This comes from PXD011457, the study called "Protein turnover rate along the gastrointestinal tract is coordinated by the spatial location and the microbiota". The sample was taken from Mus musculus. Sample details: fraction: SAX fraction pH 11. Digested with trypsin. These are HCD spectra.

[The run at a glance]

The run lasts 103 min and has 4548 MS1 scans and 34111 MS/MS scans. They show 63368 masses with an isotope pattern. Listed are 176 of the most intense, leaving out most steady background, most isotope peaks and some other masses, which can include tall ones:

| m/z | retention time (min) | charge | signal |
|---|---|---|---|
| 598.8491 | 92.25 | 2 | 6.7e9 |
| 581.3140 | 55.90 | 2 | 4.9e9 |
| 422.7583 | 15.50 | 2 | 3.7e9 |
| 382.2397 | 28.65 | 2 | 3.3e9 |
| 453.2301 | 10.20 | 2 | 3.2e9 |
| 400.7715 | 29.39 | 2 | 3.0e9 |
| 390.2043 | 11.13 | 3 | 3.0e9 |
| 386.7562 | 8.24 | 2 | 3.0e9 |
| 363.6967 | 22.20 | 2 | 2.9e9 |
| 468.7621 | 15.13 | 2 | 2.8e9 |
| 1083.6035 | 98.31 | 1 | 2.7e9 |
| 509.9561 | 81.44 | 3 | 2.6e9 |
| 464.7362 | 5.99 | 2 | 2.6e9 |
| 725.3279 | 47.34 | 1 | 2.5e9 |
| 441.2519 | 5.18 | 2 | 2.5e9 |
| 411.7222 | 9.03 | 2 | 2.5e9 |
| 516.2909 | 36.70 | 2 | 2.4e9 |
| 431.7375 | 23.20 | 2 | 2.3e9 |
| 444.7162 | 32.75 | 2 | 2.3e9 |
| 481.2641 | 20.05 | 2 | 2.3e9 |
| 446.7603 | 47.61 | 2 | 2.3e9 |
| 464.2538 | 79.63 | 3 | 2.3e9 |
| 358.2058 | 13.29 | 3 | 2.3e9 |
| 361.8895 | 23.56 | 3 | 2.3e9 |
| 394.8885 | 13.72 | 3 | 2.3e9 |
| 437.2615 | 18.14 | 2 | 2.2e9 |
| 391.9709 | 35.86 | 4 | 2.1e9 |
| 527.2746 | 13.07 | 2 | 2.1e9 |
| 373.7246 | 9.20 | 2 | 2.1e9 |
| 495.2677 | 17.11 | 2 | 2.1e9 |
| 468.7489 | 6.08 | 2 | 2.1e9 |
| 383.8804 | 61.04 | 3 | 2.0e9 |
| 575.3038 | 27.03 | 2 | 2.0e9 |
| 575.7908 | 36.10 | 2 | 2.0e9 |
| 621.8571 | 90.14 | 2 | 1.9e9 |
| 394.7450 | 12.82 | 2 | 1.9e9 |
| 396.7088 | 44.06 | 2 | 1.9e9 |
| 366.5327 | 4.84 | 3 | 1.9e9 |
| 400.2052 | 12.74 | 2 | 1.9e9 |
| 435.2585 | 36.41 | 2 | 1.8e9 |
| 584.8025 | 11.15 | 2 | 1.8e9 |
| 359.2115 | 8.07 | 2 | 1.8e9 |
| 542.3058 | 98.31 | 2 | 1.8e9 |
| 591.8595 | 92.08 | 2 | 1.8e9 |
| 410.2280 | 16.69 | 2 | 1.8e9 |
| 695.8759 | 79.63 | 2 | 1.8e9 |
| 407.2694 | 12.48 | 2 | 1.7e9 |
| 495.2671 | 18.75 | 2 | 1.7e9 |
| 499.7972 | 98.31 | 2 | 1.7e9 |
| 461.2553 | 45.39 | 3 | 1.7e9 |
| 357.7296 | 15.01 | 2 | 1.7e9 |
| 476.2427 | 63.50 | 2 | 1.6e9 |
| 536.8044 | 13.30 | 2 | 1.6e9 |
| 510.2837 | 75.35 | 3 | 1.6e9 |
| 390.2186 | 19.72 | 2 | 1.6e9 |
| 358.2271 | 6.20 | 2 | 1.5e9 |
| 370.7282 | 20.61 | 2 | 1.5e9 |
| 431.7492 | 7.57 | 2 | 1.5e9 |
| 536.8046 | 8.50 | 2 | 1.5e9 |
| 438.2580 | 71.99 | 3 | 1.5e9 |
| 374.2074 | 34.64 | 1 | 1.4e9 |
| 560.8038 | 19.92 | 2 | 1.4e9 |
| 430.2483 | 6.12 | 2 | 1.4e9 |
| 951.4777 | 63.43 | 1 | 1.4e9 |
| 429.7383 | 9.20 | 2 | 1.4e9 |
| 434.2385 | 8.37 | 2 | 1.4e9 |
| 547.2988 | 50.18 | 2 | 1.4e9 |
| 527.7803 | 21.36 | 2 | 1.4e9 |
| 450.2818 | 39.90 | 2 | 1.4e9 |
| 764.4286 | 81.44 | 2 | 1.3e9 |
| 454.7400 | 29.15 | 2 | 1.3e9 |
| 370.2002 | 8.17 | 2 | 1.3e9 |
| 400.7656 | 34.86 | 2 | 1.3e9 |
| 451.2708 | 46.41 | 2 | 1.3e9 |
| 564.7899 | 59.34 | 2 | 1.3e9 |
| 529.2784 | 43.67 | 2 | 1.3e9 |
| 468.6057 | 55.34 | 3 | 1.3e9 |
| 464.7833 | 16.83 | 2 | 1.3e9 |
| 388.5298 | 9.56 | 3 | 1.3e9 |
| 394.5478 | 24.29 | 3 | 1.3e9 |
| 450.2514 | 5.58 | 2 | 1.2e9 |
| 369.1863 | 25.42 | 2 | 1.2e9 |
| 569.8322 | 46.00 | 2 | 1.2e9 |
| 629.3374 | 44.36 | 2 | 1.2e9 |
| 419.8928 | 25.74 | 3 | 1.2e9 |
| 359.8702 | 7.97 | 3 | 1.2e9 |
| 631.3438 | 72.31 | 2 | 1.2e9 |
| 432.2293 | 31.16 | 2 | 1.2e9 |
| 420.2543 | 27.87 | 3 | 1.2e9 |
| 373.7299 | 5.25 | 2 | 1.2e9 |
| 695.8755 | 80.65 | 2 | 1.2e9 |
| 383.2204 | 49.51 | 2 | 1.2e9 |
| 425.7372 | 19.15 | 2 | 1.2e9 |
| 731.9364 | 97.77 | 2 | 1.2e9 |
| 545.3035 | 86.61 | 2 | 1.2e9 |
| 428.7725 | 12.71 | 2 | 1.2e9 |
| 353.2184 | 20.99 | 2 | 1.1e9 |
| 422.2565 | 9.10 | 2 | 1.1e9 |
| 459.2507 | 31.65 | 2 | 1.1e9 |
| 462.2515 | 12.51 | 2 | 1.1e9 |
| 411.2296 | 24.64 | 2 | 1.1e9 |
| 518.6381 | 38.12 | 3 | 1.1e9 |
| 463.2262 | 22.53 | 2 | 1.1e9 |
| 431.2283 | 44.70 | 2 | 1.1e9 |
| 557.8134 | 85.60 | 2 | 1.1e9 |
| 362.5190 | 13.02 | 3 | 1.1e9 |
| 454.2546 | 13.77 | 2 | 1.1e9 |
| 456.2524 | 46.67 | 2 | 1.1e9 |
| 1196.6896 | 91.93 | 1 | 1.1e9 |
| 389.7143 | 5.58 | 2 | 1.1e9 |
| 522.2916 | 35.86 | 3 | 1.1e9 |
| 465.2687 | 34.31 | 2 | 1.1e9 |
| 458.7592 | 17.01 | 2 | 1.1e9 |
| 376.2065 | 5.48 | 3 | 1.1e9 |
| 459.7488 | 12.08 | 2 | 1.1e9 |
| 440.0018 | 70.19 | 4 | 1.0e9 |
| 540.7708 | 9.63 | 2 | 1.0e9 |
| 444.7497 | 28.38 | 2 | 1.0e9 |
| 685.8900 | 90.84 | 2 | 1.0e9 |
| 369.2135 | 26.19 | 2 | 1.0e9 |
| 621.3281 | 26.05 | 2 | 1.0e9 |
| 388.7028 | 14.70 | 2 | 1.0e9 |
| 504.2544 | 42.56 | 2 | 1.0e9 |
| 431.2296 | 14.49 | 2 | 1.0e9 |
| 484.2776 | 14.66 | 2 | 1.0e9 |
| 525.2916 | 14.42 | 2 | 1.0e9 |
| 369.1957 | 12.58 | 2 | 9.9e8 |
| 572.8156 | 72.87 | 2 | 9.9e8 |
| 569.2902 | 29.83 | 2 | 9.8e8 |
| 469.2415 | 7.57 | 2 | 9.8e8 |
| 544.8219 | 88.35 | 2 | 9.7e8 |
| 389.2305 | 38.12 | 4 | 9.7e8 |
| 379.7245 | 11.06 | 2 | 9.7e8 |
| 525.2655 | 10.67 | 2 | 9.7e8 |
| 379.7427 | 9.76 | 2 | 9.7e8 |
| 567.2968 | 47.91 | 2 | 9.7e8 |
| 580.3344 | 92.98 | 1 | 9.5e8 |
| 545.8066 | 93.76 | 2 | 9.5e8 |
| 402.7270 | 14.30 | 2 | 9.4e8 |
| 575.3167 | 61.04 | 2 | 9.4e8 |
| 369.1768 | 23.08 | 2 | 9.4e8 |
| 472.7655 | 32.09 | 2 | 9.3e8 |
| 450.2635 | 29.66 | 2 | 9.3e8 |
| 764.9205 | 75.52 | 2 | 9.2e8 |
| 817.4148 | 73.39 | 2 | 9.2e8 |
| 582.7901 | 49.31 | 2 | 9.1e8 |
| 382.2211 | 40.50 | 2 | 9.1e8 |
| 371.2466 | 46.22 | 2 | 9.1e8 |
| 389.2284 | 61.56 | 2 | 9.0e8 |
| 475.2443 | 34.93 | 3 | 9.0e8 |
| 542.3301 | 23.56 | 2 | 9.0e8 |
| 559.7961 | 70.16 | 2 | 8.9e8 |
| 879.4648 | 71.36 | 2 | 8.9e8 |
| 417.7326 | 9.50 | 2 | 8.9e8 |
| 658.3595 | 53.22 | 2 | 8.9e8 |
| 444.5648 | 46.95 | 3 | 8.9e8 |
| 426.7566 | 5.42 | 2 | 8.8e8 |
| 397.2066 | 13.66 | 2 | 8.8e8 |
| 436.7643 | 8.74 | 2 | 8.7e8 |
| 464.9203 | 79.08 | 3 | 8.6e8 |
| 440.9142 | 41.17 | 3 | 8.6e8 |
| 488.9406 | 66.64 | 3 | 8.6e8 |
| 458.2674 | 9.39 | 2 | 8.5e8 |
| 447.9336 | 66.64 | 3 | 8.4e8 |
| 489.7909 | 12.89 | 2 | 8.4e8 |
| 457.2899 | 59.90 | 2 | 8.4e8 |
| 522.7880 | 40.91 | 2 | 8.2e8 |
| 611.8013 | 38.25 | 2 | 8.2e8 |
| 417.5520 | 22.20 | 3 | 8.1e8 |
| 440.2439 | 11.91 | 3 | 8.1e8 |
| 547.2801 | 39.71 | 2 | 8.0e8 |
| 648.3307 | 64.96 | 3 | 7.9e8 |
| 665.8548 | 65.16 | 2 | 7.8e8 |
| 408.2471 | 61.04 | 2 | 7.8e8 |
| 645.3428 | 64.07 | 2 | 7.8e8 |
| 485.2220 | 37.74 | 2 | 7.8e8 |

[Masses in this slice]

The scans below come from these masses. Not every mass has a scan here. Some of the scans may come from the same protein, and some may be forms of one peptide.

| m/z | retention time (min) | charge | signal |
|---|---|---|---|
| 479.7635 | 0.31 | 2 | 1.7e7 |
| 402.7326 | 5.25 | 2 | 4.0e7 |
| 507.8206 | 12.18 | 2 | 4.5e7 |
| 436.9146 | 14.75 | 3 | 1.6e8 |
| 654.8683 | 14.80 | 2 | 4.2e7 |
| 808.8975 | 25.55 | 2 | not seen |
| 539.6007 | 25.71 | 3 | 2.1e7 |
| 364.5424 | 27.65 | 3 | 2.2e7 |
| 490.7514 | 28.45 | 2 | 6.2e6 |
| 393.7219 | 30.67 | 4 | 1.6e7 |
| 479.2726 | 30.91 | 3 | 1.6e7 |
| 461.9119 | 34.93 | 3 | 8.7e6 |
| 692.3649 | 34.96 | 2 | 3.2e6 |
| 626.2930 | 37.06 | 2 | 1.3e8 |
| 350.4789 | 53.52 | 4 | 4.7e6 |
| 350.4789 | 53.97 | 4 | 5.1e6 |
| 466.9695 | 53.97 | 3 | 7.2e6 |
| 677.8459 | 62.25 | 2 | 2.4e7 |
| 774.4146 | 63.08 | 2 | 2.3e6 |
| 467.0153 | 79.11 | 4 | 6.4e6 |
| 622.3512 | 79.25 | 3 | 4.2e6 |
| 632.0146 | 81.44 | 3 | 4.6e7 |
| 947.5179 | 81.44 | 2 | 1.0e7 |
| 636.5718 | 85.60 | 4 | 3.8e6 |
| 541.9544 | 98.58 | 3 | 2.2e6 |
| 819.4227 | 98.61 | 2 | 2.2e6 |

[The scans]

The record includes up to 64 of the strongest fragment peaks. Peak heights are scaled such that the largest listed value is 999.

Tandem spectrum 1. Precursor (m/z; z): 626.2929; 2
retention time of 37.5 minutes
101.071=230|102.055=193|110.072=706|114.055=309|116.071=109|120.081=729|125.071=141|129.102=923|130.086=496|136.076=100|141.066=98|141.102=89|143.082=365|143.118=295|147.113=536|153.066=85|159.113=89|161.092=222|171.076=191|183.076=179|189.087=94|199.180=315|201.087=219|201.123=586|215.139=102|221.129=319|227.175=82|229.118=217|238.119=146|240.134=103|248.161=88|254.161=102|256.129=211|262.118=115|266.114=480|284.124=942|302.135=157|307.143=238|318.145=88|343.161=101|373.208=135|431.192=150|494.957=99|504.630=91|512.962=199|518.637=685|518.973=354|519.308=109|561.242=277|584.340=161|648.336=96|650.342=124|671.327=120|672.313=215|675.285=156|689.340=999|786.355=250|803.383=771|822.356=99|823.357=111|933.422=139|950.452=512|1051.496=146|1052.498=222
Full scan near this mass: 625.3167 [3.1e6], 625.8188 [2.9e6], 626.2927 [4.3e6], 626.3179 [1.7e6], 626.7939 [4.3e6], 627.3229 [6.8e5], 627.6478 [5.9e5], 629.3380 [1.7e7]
Peptide: (ac)-ASTFNPREC(cam)K
Assignment confidence: very high
Annotated peaks:
mz,ion
689.340,y5
284.124,b3-H2O
129.102,y1-H2O
803.383,y6
120.081,Imm-F
147.113,y1
950.452,y7
130.086,y1-NH3
114.055,b1
786.355,y6-NH3
307.143,y2
161.092,internal-ST-CO
201.087,b2
672.313,y5-NH3
102.055,Imm-E
171.076,internal-ST-H2O
183.076,b2-H2O
302.135,b3
431.192,b4-H2O
1051.496,y8
933.422,y7-NH3
671.327,y5-H2O
262.118,internal-FN
254.161,internal-PR
189.087,internal-ST

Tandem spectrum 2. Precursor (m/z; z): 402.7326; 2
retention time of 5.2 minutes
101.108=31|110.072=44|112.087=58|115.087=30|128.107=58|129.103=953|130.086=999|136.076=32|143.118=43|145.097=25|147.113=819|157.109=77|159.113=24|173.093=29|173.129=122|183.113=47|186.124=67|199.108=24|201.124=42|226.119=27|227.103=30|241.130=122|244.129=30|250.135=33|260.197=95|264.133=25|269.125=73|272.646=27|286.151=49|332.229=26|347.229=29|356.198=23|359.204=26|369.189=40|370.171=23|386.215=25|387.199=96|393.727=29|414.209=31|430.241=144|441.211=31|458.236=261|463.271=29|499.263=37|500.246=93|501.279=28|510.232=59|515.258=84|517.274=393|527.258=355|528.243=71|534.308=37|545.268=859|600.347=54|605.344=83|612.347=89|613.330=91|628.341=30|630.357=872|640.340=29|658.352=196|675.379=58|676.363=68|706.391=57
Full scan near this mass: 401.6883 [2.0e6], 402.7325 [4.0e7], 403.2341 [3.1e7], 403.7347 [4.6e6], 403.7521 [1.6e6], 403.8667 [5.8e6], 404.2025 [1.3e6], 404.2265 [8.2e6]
Peptide: RETASLK
Assignment confidence: very high
Annotated peaks:
mz,ion
130.086,y1-NH3
129.103,y1-H2O
630.357,a6
545.268,b5
147.113,y1
517.274,a5
527.258,b5-H2O
458.236,b4
658.352,b6
430.241,a4
387.199,b3
260.197,y2
269.125,b2-NH3
528.243,b5-NH3
112.087,Imm-R-NH3
286.151,b2
201.124,y4-NH3++
369.189,b3-H2O
101.108,Imm-K
441.211,b4-NH3
393.727,p-H2O++
347.229,y3
640.340,b6-H2O
173.093,internal-TA
359.204,a3
264.133,b5-H2O++
145.097,internal-TA-CO
370.171,b3-NH3

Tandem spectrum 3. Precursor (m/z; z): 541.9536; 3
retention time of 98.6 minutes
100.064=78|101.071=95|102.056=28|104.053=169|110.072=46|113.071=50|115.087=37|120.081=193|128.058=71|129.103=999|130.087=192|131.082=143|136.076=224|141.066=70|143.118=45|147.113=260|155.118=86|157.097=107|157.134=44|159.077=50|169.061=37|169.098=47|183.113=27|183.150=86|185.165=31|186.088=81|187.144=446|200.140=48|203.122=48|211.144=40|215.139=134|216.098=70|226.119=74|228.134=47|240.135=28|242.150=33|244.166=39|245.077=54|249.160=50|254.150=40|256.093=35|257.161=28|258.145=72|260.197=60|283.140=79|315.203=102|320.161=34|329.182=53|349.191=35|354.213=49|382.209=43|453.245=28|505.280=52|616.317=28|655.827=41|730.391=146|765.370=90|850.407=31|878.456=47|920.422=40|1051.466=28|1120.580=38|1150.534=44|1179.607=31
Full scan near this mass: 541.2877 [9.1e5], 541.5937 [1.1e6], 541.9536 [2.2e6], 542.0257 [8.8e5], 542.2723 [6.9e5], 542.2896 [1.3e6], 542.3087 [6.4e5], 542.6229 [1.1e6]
Peptide: GVYLTNIMPQGVAMK via the M+2 peak
Assignment confidence: moderate
Runners-up: TIVMGASFRNTGEIK (very low)
Annotated peaks, taking the likeliest candidate:
mz,ion
129.103,a2
147.113,y1
136.076,Imm-Y
130.087,y1-NH3
104.053,Imm-M
730.391,y7
157.097,b2
101.071,Imm-Q
283.140,internal-PQG
329.182,internal-LTN
505.280,y5
228.134,internal-GVA
382.209,internal-PQGV
349.191,y3
320.161,b3
616.317,y6-NH3
453.245,internal-PQGVA

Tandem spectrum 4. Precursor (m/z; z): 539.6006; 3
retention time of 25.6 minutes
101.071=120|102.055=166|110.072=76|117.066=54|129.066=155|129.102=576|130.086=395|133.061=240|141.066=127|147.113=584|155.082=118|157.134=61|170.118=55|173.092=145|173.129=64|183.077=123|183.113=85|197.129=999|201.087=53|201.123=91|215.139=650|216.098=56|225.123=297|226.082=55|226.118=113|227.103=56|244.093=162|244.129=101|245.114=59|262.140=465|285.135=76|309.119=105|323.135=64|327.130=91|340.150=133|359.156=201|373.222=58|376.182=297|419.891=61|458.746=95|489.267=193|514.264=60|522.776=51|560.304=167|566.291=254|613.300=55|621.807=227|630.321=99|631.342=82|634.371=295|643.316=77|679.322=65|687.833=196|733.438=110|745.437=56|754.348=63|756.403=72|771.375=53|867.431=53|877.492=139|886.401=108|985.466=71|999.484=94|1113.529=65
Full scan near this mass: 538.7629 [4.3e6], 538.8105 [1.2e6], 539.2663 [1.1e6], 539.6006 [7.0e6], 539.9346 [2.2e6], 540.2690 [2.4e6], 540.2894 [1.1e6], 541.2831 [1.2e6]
Peptide: ELDQSQREAALNDK
Assignment confidence: very high
Annotated peaks:
mz,ion
215.139,a2
147.113,y1
129.102,y1-H2O
262.140,y2
130.086,y1-NH3
376.182,y3
225.123,b2-H2O
566.291,y10++
621.807,y11-NH3++
359.156,y3-NH3
687.833,y12++
489.267,y4
560.304,y5
102.055,a1
244.093,internal-DQ
173.092,internal-EA-CO
340.150,b3-H2O
183.077,internal-EA-H2O
101.071,Imm-Q
244.129,y2-H2O
630.321,y11++
458.746,y8++
631.342,y6
679.322,y12-NH3++
514.264,y9-NH3++
245.114,y2-NH3
216.098,internal-QS
201.087,internal-EA
522.776,y9++

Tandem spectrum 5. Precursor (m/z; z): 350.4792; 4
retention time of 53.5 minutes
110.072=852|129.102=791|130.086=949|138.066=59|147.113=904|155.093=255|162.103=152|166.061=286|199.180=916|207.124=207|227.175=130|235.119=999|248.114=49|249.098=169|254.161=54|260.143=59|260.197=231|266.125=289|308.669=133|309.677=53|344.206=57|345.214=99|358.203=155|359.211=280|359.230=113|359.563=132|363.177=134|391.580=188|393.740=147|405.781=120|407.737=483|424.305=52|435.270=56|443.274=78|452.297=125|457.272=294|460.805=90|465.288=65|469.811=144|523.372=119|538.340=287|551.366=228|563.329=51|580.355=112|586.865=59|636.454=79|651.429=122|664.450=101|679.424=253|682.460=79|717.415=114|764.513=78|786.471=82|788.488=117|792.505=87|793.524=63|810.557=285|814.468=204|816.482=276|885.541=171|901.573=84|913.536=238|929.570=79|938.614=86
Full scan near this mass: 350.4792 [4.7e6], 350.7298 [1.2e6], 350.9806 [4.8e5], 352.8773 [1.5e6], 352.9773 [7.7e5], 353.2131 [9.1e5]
Peptide: LLPHQPRVVVIK
Assignment confidence: very high
Annotated peaks:
mz,ion
130.086,y1-NH3
199.180,a2
147.113,y1
110.072,Imm-H
129.102,y1-H2O
538.340,y9++
810.557,y7
260.197,y2
551.366,internal-PRVVV
391.580,y10+++
469.811,y8++
363.177,internal-PHQ
359.563,y9+++ 13C
227.175,b2
452.297,internal-PRVV
405.781,y7++
359.230,y9+++
664.450,internal-PRVVVI
938.614,y8
443.274,b4-H2O
793.524,y7-NH3
586.865,y10++

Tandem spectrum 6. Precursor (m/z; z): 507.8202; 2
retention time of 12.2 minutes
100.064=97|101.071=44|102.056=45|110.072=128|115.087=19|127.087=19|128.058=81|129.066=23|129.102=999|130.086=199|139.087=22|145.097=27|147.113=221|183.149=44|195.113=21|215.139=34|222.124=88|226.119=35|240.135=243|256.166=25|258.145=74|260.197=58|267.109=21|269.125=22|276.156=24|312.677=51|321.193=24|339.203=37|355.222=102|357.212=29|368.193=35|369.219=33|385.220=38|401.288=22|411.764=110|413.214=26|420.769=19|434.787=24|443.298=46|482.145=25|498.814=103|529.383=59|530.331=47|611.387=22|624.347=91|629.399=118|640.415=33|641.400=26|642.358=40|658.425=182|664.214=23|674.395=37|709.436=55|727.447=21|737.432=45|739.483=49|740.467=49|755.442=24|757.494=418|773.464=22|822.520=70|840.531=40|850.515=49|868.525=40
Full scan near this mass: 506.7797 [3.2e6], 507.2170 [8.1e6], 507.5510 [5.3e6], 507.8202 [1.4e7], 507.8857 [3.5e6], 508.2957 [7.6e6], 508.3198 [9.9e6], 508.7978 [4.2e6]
Peptide: EKVERILK
Assignment confidence: very high
Annotated peaks:
mz,ion
129.102,y1-H2O
757.494,y6
240.135,b2-H2O
147.113,y1
130.086,y1-NH3
658.425,y5
498.814,p-H2O++
624.347,b5-H2O
258.145,b2
529.383,y4
260.197,y2
312.677,b5-H2O++
740.467,y6-NH3
850.515,b7-H2O
739.483,y6-H2O
443.298,y7++
102.056,a1
737.432,b6-H2O
642.358,b5
868.525,b7
840.531,a7
385.220,internal-VER
339.203,b3-H2O
640.415,y5-H2O
369.219,b6-H2O++
357.212,b3
641.400,y5-NH3
755.442,b6
434.787,y7-NH3++
727.447,a6

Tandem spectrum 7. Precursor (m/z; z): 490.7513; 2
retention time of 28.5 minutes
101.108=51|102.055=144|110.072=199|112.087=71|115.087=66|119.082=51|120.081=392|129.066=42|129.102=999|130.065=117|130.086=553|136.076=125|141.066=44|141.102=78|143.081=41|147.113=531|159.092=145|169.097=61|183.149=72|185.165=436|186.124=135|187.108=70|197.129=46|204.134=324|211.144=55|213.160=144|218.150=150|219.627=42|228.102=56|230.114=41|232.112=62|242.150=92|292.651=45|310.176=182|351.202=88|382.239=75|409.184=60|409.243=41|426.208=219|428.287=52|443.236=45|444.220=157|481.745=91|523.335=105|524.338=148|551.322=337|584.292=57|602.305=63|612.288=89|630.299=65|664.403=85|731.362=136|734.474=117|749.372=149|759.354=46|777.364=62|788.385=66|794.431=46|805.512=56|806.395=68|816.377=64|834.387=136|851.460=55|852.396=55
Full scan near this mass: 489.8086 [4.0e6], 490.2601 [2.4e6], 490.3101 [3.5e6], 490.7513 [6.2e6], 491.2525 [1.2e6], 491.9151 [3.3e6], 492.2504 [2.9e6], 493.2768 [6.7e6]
Peptide: EGTRWFGK
Assignment confidence: very high
Annotated peaks:
mz,ion
129.102,y1-H2O
130.086,y1-NH3
147.113,y1
120.081,Imm-F
204.134,y2
426.208,b4-H2O
444.220,b4
749.372,a6
159.092,Imm-W
102.055,a1
834.387,b7
186.124,y2-H2O
481.745,p-H2O++
612.288,b5-H2O
351.202,y3
112.087,Imm-R-NH3
187.108,y2-NH3
806.395,a7
630.299,b5
816.377,b7-H2O
602.305,a5
777.364,b6
409.184,b7-NH3++
851.460,y7
101.108,Imm-K
794.431,y6
759.354,b6-H2O

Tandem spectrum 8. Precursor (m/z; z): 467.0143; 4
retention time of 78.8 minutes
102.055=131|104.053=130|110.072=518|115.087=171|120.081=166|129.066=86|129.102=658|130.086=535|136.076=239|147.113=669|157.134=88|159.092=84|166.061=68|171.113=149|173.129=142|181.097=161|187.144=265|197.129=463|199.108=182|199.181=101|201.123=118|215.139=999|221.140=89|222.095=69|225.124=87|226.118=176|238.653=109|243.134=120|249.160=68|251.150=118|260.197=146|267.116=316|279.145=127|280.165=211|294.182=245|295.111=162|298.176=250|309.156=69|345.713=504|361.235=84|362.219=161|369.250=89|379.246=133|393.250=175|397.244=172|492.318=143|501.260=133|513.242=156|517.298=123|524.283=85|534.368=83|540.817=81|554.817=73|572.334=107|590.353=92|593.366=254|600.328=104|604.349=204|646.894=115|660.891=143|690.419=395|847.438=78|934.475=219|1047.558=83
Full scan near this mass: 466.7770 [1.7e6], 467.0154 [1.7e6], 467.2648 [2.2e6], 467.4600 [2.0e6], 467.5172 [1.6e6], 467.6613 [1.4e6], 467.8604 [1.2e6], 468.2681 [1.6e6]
Peptide: KIHPQTIISGWREATK
Assignment confidence: high
Annotated peaks:
mz,ion
147.113,y1
129.102,y1-H2O
130.086,y1-NH3
110.072,Imm-H
934.475,y8
362.219,b3-NH3
379.246,b3
102.055,Imm-E
238.653,b4++
524.283,y9++
361.235,b3-H2O
159.092,Imm-W
1047.558,y9
847.438,y7

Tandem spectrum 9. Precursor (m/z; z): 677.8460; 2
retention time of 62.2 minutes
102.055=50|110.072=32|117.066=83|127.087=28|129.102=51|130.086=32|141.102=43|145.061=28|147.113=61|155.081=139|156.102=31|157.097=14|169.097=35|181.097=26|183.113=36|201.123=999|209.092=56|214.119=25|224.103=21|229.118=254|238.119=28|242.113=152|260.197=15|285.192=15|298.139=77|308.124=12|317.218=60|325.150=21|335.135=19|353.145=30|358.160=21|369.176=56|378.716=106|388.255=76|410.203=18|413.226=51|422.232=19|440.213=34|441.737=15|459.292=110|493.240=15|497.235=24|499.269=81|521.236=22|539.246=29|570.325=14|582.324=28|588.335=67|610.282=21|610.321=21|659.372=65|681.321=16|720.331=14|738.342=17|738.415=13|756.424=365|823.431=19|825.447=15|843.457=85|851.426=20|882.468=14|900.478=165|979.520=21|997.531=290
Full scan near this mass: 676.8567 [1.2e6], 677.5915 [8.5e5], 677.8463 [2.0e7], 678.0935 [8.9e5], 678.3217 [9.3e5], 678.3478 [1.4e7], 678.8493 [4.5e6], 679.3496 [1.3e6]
Peptide: DIEPGSPAEAAGLK
Assignment confidence: very high
Annotated peaks:
mz,ion
201.123,a2
756.424,y8
997.531,y11
229.118,b2
900.478,y10
242.113,internal-PGS
155.081,internal-PG
459.292,y5
378.716,y8++
843.457,y9
117.066,internal-GS-CO
499.269,y11++
298.139,internal-PAE
388.255,y4
588.335,y6
659.372,y7
147.113,y1
317.218,y3
369.176,internal-PAEA
129.102,y1-H2O
413.226,y9-H2O++
102.055,Imm-E
141.102,internal-PA-CO
169.097,internal-PA
440.213,internal-PAEAA
130.086,y1-NH3
539.246,internal-PGSPAE
127.087,internal-PG-CO
145.061,internal-GS
497.235,internal-PAEAAG
358.160,b3
224.103,internal-PGS-H2O
979.520,y11-H2O
422.232,y9++
410.203,internal-PGSPA
260.197,y2
441.737,y10-H2O++
825.447,y9-H2O
570.325,y6-H2O
882.468,y10-H2O
738.415,y8-H2O

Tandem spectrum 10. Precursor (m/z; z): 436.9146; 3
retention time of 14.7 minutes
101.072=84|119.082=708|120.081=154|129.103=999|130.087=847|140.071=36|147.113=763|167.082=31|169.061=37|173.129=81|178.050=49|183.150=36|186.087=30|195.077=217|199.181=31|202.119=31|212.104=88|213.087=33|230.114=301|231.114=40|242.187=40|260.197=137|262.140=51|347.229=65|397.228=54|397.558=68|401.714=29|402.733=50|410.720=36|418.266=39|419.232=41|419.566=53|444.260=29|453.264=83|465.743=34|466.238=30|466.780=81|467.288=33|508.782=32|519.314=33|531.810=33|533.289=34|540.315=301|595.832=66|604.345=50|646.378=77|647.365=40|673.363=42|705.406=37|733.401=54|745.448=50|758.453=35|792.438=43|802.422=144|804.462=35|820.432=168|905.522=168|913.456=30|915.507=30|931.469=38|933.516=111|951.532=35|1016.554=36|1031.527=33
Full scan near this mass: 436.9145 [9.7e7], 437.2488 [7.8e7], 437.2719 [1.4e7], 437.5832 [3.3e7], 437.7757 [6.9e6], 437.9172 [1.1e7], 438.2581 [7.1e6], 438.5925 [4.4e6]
Against scan 2, the neutral mass is about 504.27 Da heavier. Recurring here: scan 2's y1, y2 and y3.
Peptide: TQFKRETASLK
Assignment confidence: very high
Annotated peaks:
mz,ion
129.103,y1-H2O
130.087,y1-NH3
147.113,y1
540.315,y9++
230.114,b2
120.081,Imm-F
260.197,y2
212.104,b2-H2O
101.072,Imm-Q
466.780,y8++
595.832,y10-NH3++
347.229,y3
604.345,y10++
402.733,y7++
242.187,y2-H2O
418.266,y4
804.462,y7
1031.527,b9-H2O
519.314,y5
213.087,b2-NH3
202.119,a2

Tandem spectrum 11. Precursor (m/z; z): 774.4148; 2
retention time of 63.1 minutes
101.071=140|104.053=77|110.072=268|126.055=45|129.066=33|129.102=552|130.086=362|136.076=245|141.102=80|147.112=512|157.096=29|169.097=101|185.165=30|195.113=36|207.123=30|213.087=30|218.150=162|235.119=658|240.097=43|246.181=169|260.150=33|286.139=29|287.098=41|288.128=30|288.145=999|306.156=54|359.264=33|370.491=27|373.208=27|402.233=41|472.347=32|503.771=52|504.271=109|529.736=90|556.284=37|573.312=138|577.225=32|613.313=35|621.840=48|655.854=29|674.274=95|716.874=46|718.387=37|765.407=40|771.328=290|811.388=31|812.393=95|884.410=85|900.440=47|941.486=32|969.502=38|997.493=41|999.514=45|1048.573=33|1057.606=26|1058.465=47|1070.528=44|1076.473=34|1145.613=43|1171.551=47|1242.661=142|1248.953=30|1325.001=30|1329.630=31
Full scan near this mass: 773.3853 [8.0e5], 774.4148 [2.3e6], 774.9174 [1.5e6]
Peptide: HPAPPPSNYDILVK
Assignment confidence: very high
Annotated peaks:
mz,ion
288.145,b3-H2O
235.119,b2
129.102,y1-H2O
147.112,y1
130.086,y1-NH3
110.072,Imm-H
136.076,Imm-Y
246.181,y2
1242.661,y11
573.312,y10++
169.097,internal-PA
674.274,internal-PPSNYD
529.736,b10-H2O++
141.102,internal-PA-CO
306.156,b3
621.840,y11++
1058.465,b10-H2O
1171.551,b11-H2O
1145.613,y10
765.407,p-H2O++
195.113,internal-PP
1076.473,b10
359.264,y3
1048.573,y9
472.347,y4
577.225,internal-PSNYD
207.123,a2

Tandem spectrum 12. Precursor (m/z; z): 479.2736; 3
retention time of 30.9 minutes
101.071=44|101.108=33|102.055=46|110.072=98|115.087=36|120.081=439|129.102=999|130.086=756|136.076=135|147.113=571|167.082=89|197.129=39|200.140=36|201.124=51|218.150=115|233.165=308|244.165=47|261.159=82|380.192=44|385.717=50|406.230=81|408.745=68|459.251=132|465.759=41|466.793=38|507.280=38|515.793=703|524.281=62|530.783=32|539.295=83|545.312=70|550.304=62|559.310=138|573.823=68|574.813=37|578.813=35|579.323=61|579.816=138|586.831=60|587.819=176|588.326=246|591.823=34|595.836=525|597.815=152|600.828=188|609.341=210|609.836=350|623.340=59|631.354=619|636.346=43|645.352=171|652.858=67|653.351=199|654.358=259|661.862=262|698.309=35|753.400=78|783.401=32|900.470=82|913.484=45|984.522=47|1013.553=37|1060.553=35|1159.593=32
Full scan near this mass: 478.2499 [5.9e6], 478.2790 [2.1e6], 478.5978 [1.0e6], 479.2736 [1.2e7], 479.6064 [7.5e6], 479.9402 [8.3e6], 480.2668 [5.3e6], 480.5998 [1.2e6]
Peptide: IFGSRVRVDSTAK
Assignment confidence: very high
Annotated peaks:
mz,ion
129.102,y1-H2O
130.086,y1-NH3
515.793,b9++
147.113,y1
120.081,Imm-F
609.836,b11++
233.165,a2
661.862,y12++
588.326,y11++
653.351,y12-NH3++
600.828,b11-H2O++
645.352,b12++
579.816,y11-NH3++
559.310,b10++
218.150,y2
261.159,b2
406.230,y4
408.745,b7++
652.858,y12-H2O++
550.304,b10-H2O++
579.323,y11-H2O++
201.124,y2-NH3
636.346,b12-H2O++
507.280,b9-NH3++
1013.553,b9-NH3
200.140,y2-H2O
101.108,Imm-K

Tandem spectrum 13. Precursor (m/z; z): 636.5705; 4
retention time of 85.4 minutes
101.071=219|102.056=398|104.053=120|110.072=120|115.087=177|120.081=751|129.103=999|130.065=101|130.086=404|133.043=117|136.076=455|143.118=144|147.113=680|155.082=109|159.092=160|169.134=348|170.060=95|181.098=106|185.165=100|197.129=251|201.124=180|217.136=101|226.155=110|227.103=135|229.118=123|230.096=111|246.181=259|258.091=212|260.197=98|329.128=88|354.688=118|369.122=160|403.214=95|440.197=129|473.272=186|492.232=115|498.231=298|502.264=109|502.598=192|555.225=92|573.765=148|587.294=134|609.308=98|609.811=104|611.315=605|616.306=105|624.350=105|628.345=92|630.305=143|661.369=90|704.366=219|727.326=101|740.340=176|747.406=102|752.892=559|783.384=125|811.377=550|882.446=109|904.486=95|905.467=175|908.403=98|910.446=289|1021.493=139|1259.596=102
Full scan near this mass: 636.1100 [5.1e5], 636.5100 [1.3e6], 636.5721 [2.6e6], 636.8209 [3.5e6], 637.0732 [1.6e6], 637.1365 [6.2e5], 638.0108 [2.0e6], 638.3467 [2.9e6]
Peptide: KPGPGMN(deam)GAVEPC(cam)AQPRLC(cam)YLVK
Assignment confidence: moderate
Annotated peaks:
mz,ion
129.103,y1-H2O
147.113,y1
752.892,y12++
811.377,b9
136.076,Imm-Y
130.086,y1-NH3
102.056,Imm-E
910.446,b10
246.181,y2
704.366,y11++
101.071,Imm-Q
502.598,y12+++ 13C
740.340,b8
440.197,internal-PGPGM
783.384,a9
104.053,Imm-M
133.043,Imm-C(cam)
226.155,b2
882.446,a10
502.264,y12+++
624.350,y10++
555.225,internal-PGPGMN(deam)
329.128,internal-PC(cam)A

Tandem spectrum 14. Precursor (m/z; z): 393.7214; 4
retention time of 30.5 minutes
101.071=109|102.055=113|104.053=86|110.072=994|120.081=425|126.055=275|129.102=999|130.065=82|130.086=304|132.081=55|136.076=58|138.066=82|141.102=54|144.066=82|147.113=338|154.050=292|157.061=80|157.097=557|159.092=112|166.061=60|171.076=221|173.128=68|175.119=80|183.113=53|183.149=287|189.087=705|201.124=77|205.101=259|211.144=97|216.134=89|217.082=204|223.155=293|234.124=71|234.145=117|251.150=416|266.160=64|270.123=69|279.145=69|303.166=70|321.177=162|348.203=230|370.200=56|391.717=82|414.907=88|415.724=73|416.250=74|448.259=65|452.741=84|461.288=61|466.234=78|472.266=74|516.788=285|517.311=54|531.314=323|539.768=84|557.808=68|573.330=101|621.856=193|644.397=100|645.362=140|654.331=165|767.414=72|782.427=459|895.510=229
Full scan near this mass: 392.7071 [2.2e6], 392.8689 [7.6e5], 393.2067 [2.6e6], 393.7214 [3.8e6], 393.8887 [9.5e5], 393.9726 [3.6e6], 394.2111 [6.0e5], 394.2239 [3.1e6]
Peptide: ISEPLHIHQVRDK
Assignment confidence: very high
Annotated peaks:
mz,ion
129.102,y1-H2O
110.072,Imm-H
782.427,y6
147.113,y1
130.086,y1-NH3
516.788,y8++
348.203,internal-PLH
895.510,y7
621.856,y10++
645.362,y5
102.055,Imm-E
101.071,Imm-Q
573.330,y9++
414.907,y10+++
391.717,y6++
201.124,b2
173.128,a2
448.259,y7++
461.288,internal-PLHI
517.311,y4
183.113,b2-H2O

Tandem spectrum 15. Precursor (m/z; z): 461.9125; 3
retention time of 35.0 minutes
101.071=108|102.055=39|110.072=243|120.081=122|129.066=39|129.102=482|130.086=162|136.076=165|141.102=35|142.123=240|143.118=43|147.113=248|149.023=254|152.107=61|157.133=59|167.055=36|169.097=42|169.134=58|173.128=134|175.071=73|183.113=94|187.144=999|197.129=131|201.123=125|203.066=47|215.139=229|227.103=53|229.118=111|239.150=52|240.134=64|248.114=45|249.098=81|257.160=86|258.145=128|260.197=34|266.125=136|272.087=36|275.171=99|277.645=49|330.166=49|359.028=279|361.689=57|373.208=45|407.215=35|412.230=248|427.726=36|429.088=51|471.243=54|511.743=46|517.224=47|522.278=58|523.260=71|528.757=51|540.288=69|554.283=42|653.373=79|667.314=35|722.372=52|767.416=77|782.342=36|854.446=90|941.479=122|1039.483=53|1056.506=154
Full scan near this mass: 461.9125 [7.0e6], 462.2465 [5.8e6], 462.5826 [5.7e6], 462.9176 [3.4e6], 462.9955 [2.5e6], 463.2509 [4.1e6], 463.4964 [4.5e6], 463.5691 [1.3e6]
Peptide: ITLDSSNLQHQK
Assignment confidence: very high
Annotated peaks:
mz,ion
187.144,a2
129.102,y1-H2O
412.230,y3
147.113,y1
110.072,Imm-H
215.139,b2
130.086,y1-NH3
1056.506,y9
266.125,internal-QH
197.129,b2-H2O
258.145,y2-NH3
201.123,internal-LD-CO
941.479,y8
229.118,internal-LD
101.071,Imm-Q
275.171,y2
854.446,y7
257.160,y2-H2O
653.373,y5
767.416,y6
175.071,internal-SS
523.260,y4-NH3
540.288,y4
522.278,y4-H2O
471.243,y8++
1039.483,y9-NH3
528.757,y9++
330.166,internal-TLD
203.066,internal-DS
427.726,y7++

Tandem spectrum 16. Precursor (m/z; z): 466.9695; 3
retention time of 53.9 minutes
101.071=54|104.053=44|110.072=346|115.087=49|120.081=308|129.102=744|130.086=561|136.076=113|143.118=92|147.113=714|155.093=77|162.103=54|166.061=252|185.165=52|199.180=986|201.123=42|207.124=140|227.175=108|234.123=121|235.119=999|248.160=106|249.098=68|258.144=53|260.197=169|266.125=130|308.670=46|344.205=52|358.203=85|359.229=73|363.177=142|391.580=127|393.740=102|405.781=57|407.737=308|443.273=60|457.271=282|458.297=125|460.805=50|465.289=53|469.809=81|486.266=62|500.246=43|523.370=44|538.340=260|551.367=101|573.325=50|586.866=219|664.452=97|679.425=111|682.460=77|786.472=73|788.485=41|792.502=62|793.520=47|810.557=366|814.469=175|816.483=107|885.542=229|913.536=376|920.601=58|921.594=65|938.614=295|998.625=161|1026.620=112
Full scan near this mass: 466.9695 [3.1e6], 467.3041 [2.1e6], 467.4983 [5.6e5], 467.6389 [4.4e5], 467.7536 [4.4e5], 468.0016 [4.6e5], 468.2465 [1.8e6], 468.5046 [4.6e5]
Same neutral mass as scan 5, in a different charge state and at about the same time. Shared peaks include that scan's y7, y7++, y8, y8++, y9++, y9+++, y10++ and y10+++.
Peptide: LLPHQPRVVVIK
Assignment confidence: very high
Annotated peaks:
mz,ion
199.180,a2
129.102,y1-H2O
147.113,y1
130.086,y1-NH3
810.557,y7
110.072,Imm-H
938.614,y8
538.340,y9++
586.866,y10++
260.197,y2
363.177,internal-PHQ
391.580,y10+++
227.175,b2
551.367,internal-PRVVV
664.452,internal-PRVVVI
469.809,y8++
359.229,y9+++
921.594,y8-NH3
443.273,b4-H2O
405.781,y7++
101.071,Imm-Q

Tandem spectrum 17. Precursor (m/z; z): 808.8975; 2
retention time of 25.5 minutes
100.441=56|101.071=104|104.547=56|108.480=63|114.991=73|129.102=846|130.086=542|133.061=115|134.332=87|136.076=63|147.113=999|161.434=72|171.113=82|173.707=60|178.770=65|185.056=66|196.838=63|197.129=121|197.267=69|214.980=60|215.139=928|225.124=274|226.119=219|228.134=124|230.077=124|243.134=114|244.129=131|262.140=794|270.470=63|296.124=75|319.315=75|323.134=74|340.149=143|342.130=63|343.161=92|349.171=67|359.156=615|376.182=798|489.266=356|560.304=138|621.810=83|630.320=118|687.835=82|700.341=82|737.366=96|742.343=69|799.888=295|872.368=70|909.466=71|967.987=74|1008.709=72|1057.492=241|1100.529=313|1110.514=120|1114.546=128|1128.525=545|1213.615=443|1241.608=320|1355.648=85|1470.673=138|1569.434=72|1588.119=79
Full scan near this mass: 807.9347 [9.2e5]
Same neutral mass as scan 4, at another charge and at about the same time. Shared peaks include scan 4's y1, y2, y3, y4, y5, y11++ and y12++.
Peptide: ELDQSQREAALNDK
Assignment confidence: very high
Annotated peaks:
mz,ion
147.113,y1
215.139,a2
129.102,y1-H2O
376.182,y3
262.140,y2
359.156,y3-NH3
1128.525,b10
130.086,y1-NH3
1213.615,a11
489.266,y4
1241.608,b11
1100.529,a10
799.888,p-H2O++
225.124,b2-H2O
1057.492,b9
340.149,b3-H2O
1470.673,b13
560.304,y5
244.129,y2-H2O
1114.546,y10-NH3
228.134,internal-LN
230.077,internal-ND
1110.514,b10-H2O
630.320,y11++
243.134,b2
101.071,Imm-Q
343.161,internal-LND
1355.648,b12
621.810,y11-NH3++
687.835,y12++

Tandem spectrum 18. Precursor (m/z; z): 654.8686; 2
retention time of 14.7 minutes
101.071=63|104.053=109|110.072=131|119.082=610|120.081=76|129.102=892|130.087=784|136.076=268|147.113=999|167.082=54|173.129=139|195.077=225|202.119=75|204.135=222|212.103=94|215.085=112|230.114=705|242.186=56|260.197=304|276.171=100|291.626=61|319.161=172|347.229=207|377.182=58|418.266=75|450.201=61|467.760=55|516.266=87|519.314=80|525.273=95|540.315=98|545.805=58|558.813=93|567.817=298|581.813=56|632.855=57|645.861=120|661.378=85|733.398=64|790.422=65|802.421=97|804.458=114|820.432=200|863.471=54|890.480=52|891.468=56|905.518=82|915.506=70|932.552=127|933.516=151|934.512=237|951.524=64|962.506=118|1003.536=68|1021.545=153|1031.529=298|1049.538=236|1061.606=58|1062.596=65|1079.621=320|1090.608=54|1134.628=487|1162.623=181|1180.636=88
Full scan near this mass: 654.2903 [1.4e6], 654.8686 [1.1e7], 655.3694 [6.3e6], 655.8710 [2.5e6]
The same neutral mass as scan 10, in a different charge state and at about the same time. Shared peaks include scan 10's b2, y1, y2, y3, y4, y5, y7 and y9++.
Peptide: TQFKRETASLK
Assignment confidence: very high
Annotated peaks:
mz,ion
147.113,y1
129.102,y1-H2O
130.087,y1-NH3
230.114,b2
1134.628,a10
1079.621,y9
260.197,y2
1031.529,b9-H2O
934.512,a8
1049.538,b9
347.229,y3
1162.623,b10
1021.545,a9
932.552,y8
645.861,p-H2O++
962.506,b8
804.458,y7
276.171,internal-FK
540.315,y9++
525.273,b9++
212.103,b2-H2O
516.266,b9-H2O++
661.378,b5
519.314,y5
120.081,Imm-F
418.266,y4
202.119,a2
1062.596,y9-NH3
790.422,b6
101.071,Imm-Q
377.182,b3
1061.606,y9-H2O
242.186,y2-H2O
891.468,b7
581.813,b10++
863.471,a7

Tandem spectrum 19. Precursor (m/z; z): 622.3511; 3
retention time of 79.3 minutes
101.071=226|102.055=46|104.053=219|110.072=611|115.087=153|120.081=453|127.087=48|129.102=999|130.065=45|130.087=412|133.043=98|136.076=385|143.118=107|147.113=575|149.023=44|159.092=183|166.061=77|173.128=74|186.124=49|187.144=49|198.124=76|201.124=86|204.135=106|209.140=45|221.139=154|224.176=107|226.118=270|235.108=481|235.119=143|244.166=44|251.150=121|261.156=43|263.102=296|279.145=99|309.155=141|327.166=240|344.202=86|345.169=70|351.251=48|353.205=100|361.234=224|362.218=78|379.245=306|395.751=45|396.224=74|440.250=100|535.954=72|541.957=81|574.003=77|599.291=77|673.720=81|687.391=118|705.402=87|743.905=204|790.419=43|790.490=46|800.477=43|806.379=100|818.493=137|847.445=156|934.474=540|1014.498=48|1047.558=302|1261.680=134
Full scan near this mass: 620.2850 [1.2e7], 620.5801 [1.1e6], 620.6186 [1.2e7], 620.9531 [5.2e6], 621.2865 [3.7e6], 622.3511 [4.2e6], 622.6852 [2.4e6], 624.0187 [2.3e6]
Same neutral mass as scan 8, at another charge. The peaks in common include that scan's b3, y1, y7, y8 and y9.
Peptide: KIHPQTIISGWREATK
Assignment confidence: very high
Annotated peaks:
mz,ion
129.102,y1-H2O
110.072,Imm-H
147.113,y1
934.474,y8
130.087,y1-NH3
379.245,b3
1047.558,y9
226.118,internal-PQ
327.166,internal-PQT
101.071,Imm-Q
361.234,b3-H2O
743.905,y13++
159.092,Imm-W
847.445,y7
235.119,internal-HP
309.155,internal-PQT-H2O
818.493,b7
1261.680,y11
251.150,internal-IH
687.391,b6-H2O
224.176,b2-H2O
353.205,b6++
440.250,internal-PQTI
705.402,b6
201.124,internal-IS
344.202,b6-H2O++
541.957,y14+++
362.218,b3-NH3
198.124,internal-PQ-CO
173.128,internal-IS-CO
351.251,a3
790.490,a7
102.055,Imm-E
800.477,b7-H2O
790.419,y6

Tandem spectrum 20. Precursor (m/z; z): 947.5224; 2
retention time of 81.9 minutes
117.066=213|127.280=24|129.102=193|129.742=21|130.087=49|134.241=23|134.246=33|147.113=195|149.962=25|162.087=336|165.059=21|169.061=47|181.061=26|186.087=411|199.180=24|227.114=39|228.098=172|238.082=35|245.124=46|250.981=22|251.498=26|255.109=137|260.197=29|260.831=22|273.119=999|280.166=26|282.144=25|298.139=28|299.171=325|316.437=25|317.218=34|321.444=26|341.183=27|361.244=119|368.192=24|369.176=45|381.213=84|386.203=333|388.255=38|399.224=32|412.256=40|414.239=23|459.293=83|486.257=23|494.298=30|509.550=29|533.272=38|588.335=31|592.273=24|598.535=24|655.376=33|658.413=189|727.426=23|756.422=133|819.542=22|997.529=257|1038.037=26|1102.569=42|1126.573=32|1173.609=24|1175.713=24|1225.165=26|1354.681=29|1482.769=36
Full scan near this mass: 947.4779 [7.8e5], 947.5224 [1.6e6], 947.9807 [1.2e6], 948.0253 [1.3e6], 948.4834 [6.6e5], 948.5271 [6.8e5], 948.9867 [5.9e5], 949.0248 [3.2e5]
Against scan 9, this peptide measures about 539.35 Da heavier. Shared peaks include that scan's y1, y2, y3, y4, y5, y6, y8 and y11.
Peptide: GQIIKDIEPGSPAEAAGLK
Assignment confidence: very high
Annotated peaks:
mz,ion
186.087,b2
299.171,b3
997.529,y11
147.113,y1
129.102,y1-H2O
756.422,y8
459.293,y5
130.087,y1-NH3
169.061,b2-NH3
369.176,internal-PAEA
412.256,b4
388.255,y4
1482.769,y15
317.218,y3
655.376,b6
1126.573,y12
588.335,y6
260.197,y2
1354.681,y14
298.139,internal-PAE
282.144,b3-NH3
486.257,internal-KDIE

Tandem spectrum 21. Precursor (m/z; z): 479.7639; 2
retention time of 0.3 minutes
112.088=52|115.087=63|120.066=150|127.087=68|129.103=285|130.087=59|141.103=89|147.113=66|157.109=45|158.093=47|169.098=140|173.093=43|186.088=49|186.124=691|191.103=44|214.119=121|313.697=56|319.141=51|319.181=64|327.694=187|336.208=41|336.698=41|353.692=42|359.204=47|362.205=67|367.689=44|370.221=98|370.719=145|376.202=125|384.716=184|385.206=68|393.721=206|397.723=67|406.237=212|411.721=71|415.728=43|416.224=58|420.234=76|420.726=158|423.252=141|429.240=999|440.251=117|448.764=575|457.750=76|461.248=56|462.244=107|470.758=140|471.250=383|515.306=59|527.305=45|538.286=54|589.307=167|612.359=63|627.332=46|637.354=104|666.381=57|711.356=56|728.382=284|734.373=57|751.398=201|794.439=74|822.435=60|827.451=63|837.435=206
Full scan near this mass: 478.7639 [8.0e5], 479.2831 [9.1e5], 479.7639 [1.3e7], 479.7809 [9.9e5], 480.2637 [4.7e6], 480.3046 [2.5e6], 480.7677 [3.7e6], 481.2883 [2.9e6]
Peptide: NVRQRNAT
Assignment confidence: very high
Annotated peaks:
mz,ion
186.124,a2
471.250,p-NH3++
728.382,y6-NH3
751.398,b6-NH3
327.694,b5++
384.716,b6++
589.307,y5
120.066,y1
470.758,p-H2O++
376.202,b6-NH3++
214.119,b2
637.354,b5-NH3
370.221,b3
420.234,b7++
411.721,b7-NH3++
319.181,b5-NH3++
827.451,y7-NH3
822.435,b7-NH3
461.248,y4
112.088,Imm-R-NH3
191.103,y2
173.093,y2-H2O

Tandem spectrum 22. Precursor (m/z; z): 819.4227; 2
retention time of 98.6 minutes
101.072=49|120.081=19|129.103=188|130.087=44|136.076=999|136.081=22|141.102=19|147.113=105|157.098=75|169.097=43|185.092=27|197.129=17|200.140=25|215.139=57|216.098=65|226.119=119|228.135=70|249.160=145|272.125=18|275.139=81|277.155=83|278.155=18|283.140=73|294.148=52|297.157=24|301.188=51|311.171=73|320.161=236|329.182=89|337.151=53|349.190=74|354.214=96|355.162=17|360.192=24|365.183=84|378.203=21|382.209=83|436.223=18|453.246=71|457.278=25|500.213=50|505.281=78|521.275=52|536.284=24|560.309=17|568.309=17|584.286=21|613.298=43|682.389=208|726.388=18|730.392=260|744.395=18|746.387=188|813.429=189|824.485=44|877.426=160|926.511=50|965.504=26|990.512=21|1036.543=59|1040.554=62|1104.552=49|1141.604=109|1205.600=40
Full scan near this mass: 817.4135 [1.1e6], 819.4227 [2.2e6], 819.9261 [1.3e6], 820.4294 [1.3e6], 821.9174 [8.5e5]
Peptide: GVYLTNIM(ox)PQGVAMK
Assignment confidence: moderate
Runners-up: GVYLTNIMPQGVAM(ox)K (very low)
Annotated peaks, taking the likeliest candidate:
mz,ion
136.076,Imm-Y
730.392,y7
320.161,b3
813.429,y8-CH4SO
129.103,a2
877.426,y8
249.160,internal-YL-CO
226.119,internal-PQ
1141.604,y11-CH4SO
147.113,y1
329.182,internal-LTN
382.209,internal-PQGV
277.155,internal-YL
505.281,y5
157.098,b2
349.190,y3
311.171,internal-LTN-H2O
283.140,internal-PQG
453.246,internal-PQGVA
228.135,internal-NI
216.098,internal-TN
1040.554,y10-CH4SO
215.139,internal-LT
926.511,y9-CH4SO
1104.552,y10
101.072,Imm-Q
130.087,y1-NH3
1205.600,y11
200.140,internal-NI-CO
360.192,internal-YLT-H2O
584.286,internal-PQGVAM
378.203,internal-YLT
990.512,y9
744.395,b7-NH3
278.155,y2
197.129,internal-LT-H2O

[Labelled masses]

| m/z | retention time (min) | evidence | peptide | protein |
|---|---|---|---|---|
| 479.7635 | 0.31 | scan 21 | NVRQRNAT | Bsg |
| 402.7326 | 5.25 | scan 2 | RETASLK | Pdzk1 |
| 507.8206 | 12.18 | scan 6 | EKVERILK | Cct2 |
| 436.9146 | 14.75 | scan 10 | TQFKRETASLK | Pdzk1 |
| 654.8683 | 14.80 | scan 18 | TQFKRETASLK | Pdzk1 |
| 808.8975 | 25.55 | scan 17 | ELDQSQREAALNDK | Pdzk1 |
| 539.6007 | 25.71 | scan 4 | ELDQSQREAALNDK | Pdzk1 |
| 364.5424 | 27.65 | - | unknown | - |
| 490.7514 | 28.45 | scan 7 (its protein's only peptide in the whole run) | EGTRWFGK | Ufc1 (rests on one peptide) |
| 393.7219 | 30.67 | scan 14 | ISEPLHIHQVRDK | Acot9 |
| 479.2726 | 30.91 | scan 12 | IFGSRVRVDSTAK | Cct2 |
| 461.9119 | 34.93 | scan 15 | ITLDSSNLQHQK | Dis3 |
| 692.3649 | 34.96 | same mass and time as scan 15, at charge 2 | ITLDSSNLQHQK | Dis3 |
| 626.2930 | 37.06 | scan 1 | (ac)-ASTFNPREC(cam)K | Pdzk1 |
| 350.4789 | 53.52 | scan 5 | LLPHQPRVVVIK | Pdzk1 |
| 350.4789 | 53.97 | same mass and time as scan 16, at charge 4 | LLPHQPRVVVIK | Pdzk1 |
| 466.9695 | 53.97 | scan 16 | LLPHQPRVVVIK | Pdzk1 |
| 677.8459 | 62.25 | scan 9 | DIEPGSPAEAAGLK | Pdzk1 |
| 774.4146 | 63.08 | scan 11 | HPAPPPSNYDILVK | Dis3 |
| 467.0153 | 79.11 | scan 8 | KIHPQTIISGWREATK | Cct2 |
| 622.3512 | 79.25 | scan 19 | KIHPQTIISGWREATK | Cct2 |
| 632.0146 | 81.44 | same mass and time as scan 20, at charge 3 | GQIIKDIEPGSPAEAAGLK | Pdzk1 |
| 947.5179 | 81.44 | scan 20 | GQIIKDIEPGSPAEAAGLK | Pdzk1 |
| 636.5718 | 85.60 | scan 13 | KPGPGMN(deam)GAVEPC(cam)AQPRLC(cam)YLVK (uncertain) | Pdzk1, if the peptide is right |
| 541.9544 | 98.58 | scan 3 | GVYLTNIMPQGVAMK via the M+2 peak (uncertain) | a variant or close relative of Pdzk1, if the peptide is right |
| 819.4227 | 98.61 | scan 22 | GVYLTNIM(ox)PQGVAMK (site uncertain) | a variant or close relative of Pdzk1 |

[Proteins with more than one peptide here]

- Scans 1, 2, 4, 5, 9, 10, 16, 17, 18, 20 and 22: 8 peptides of Na(+)/H(+) exchange regulatory cofactor NHE-RF3 (Pdzk1, Q9JIL4) or of its close relatives. Scans 3 and 13 may belong here too.
- Scans 6, 8, 12 and 19: 3 peptides of T-complex protein 1 subunit beta (Cct2, P80314). These scans cover residues 120-135, 251-263 and 277-284 of its 535 residues.
- Scans 11 and 15: 2 peptides of Exosome complex exonuclease RRP44 (Dis3, Q9CSH3). These scans cover residues 691-704 and 911-922 of its 958 residues.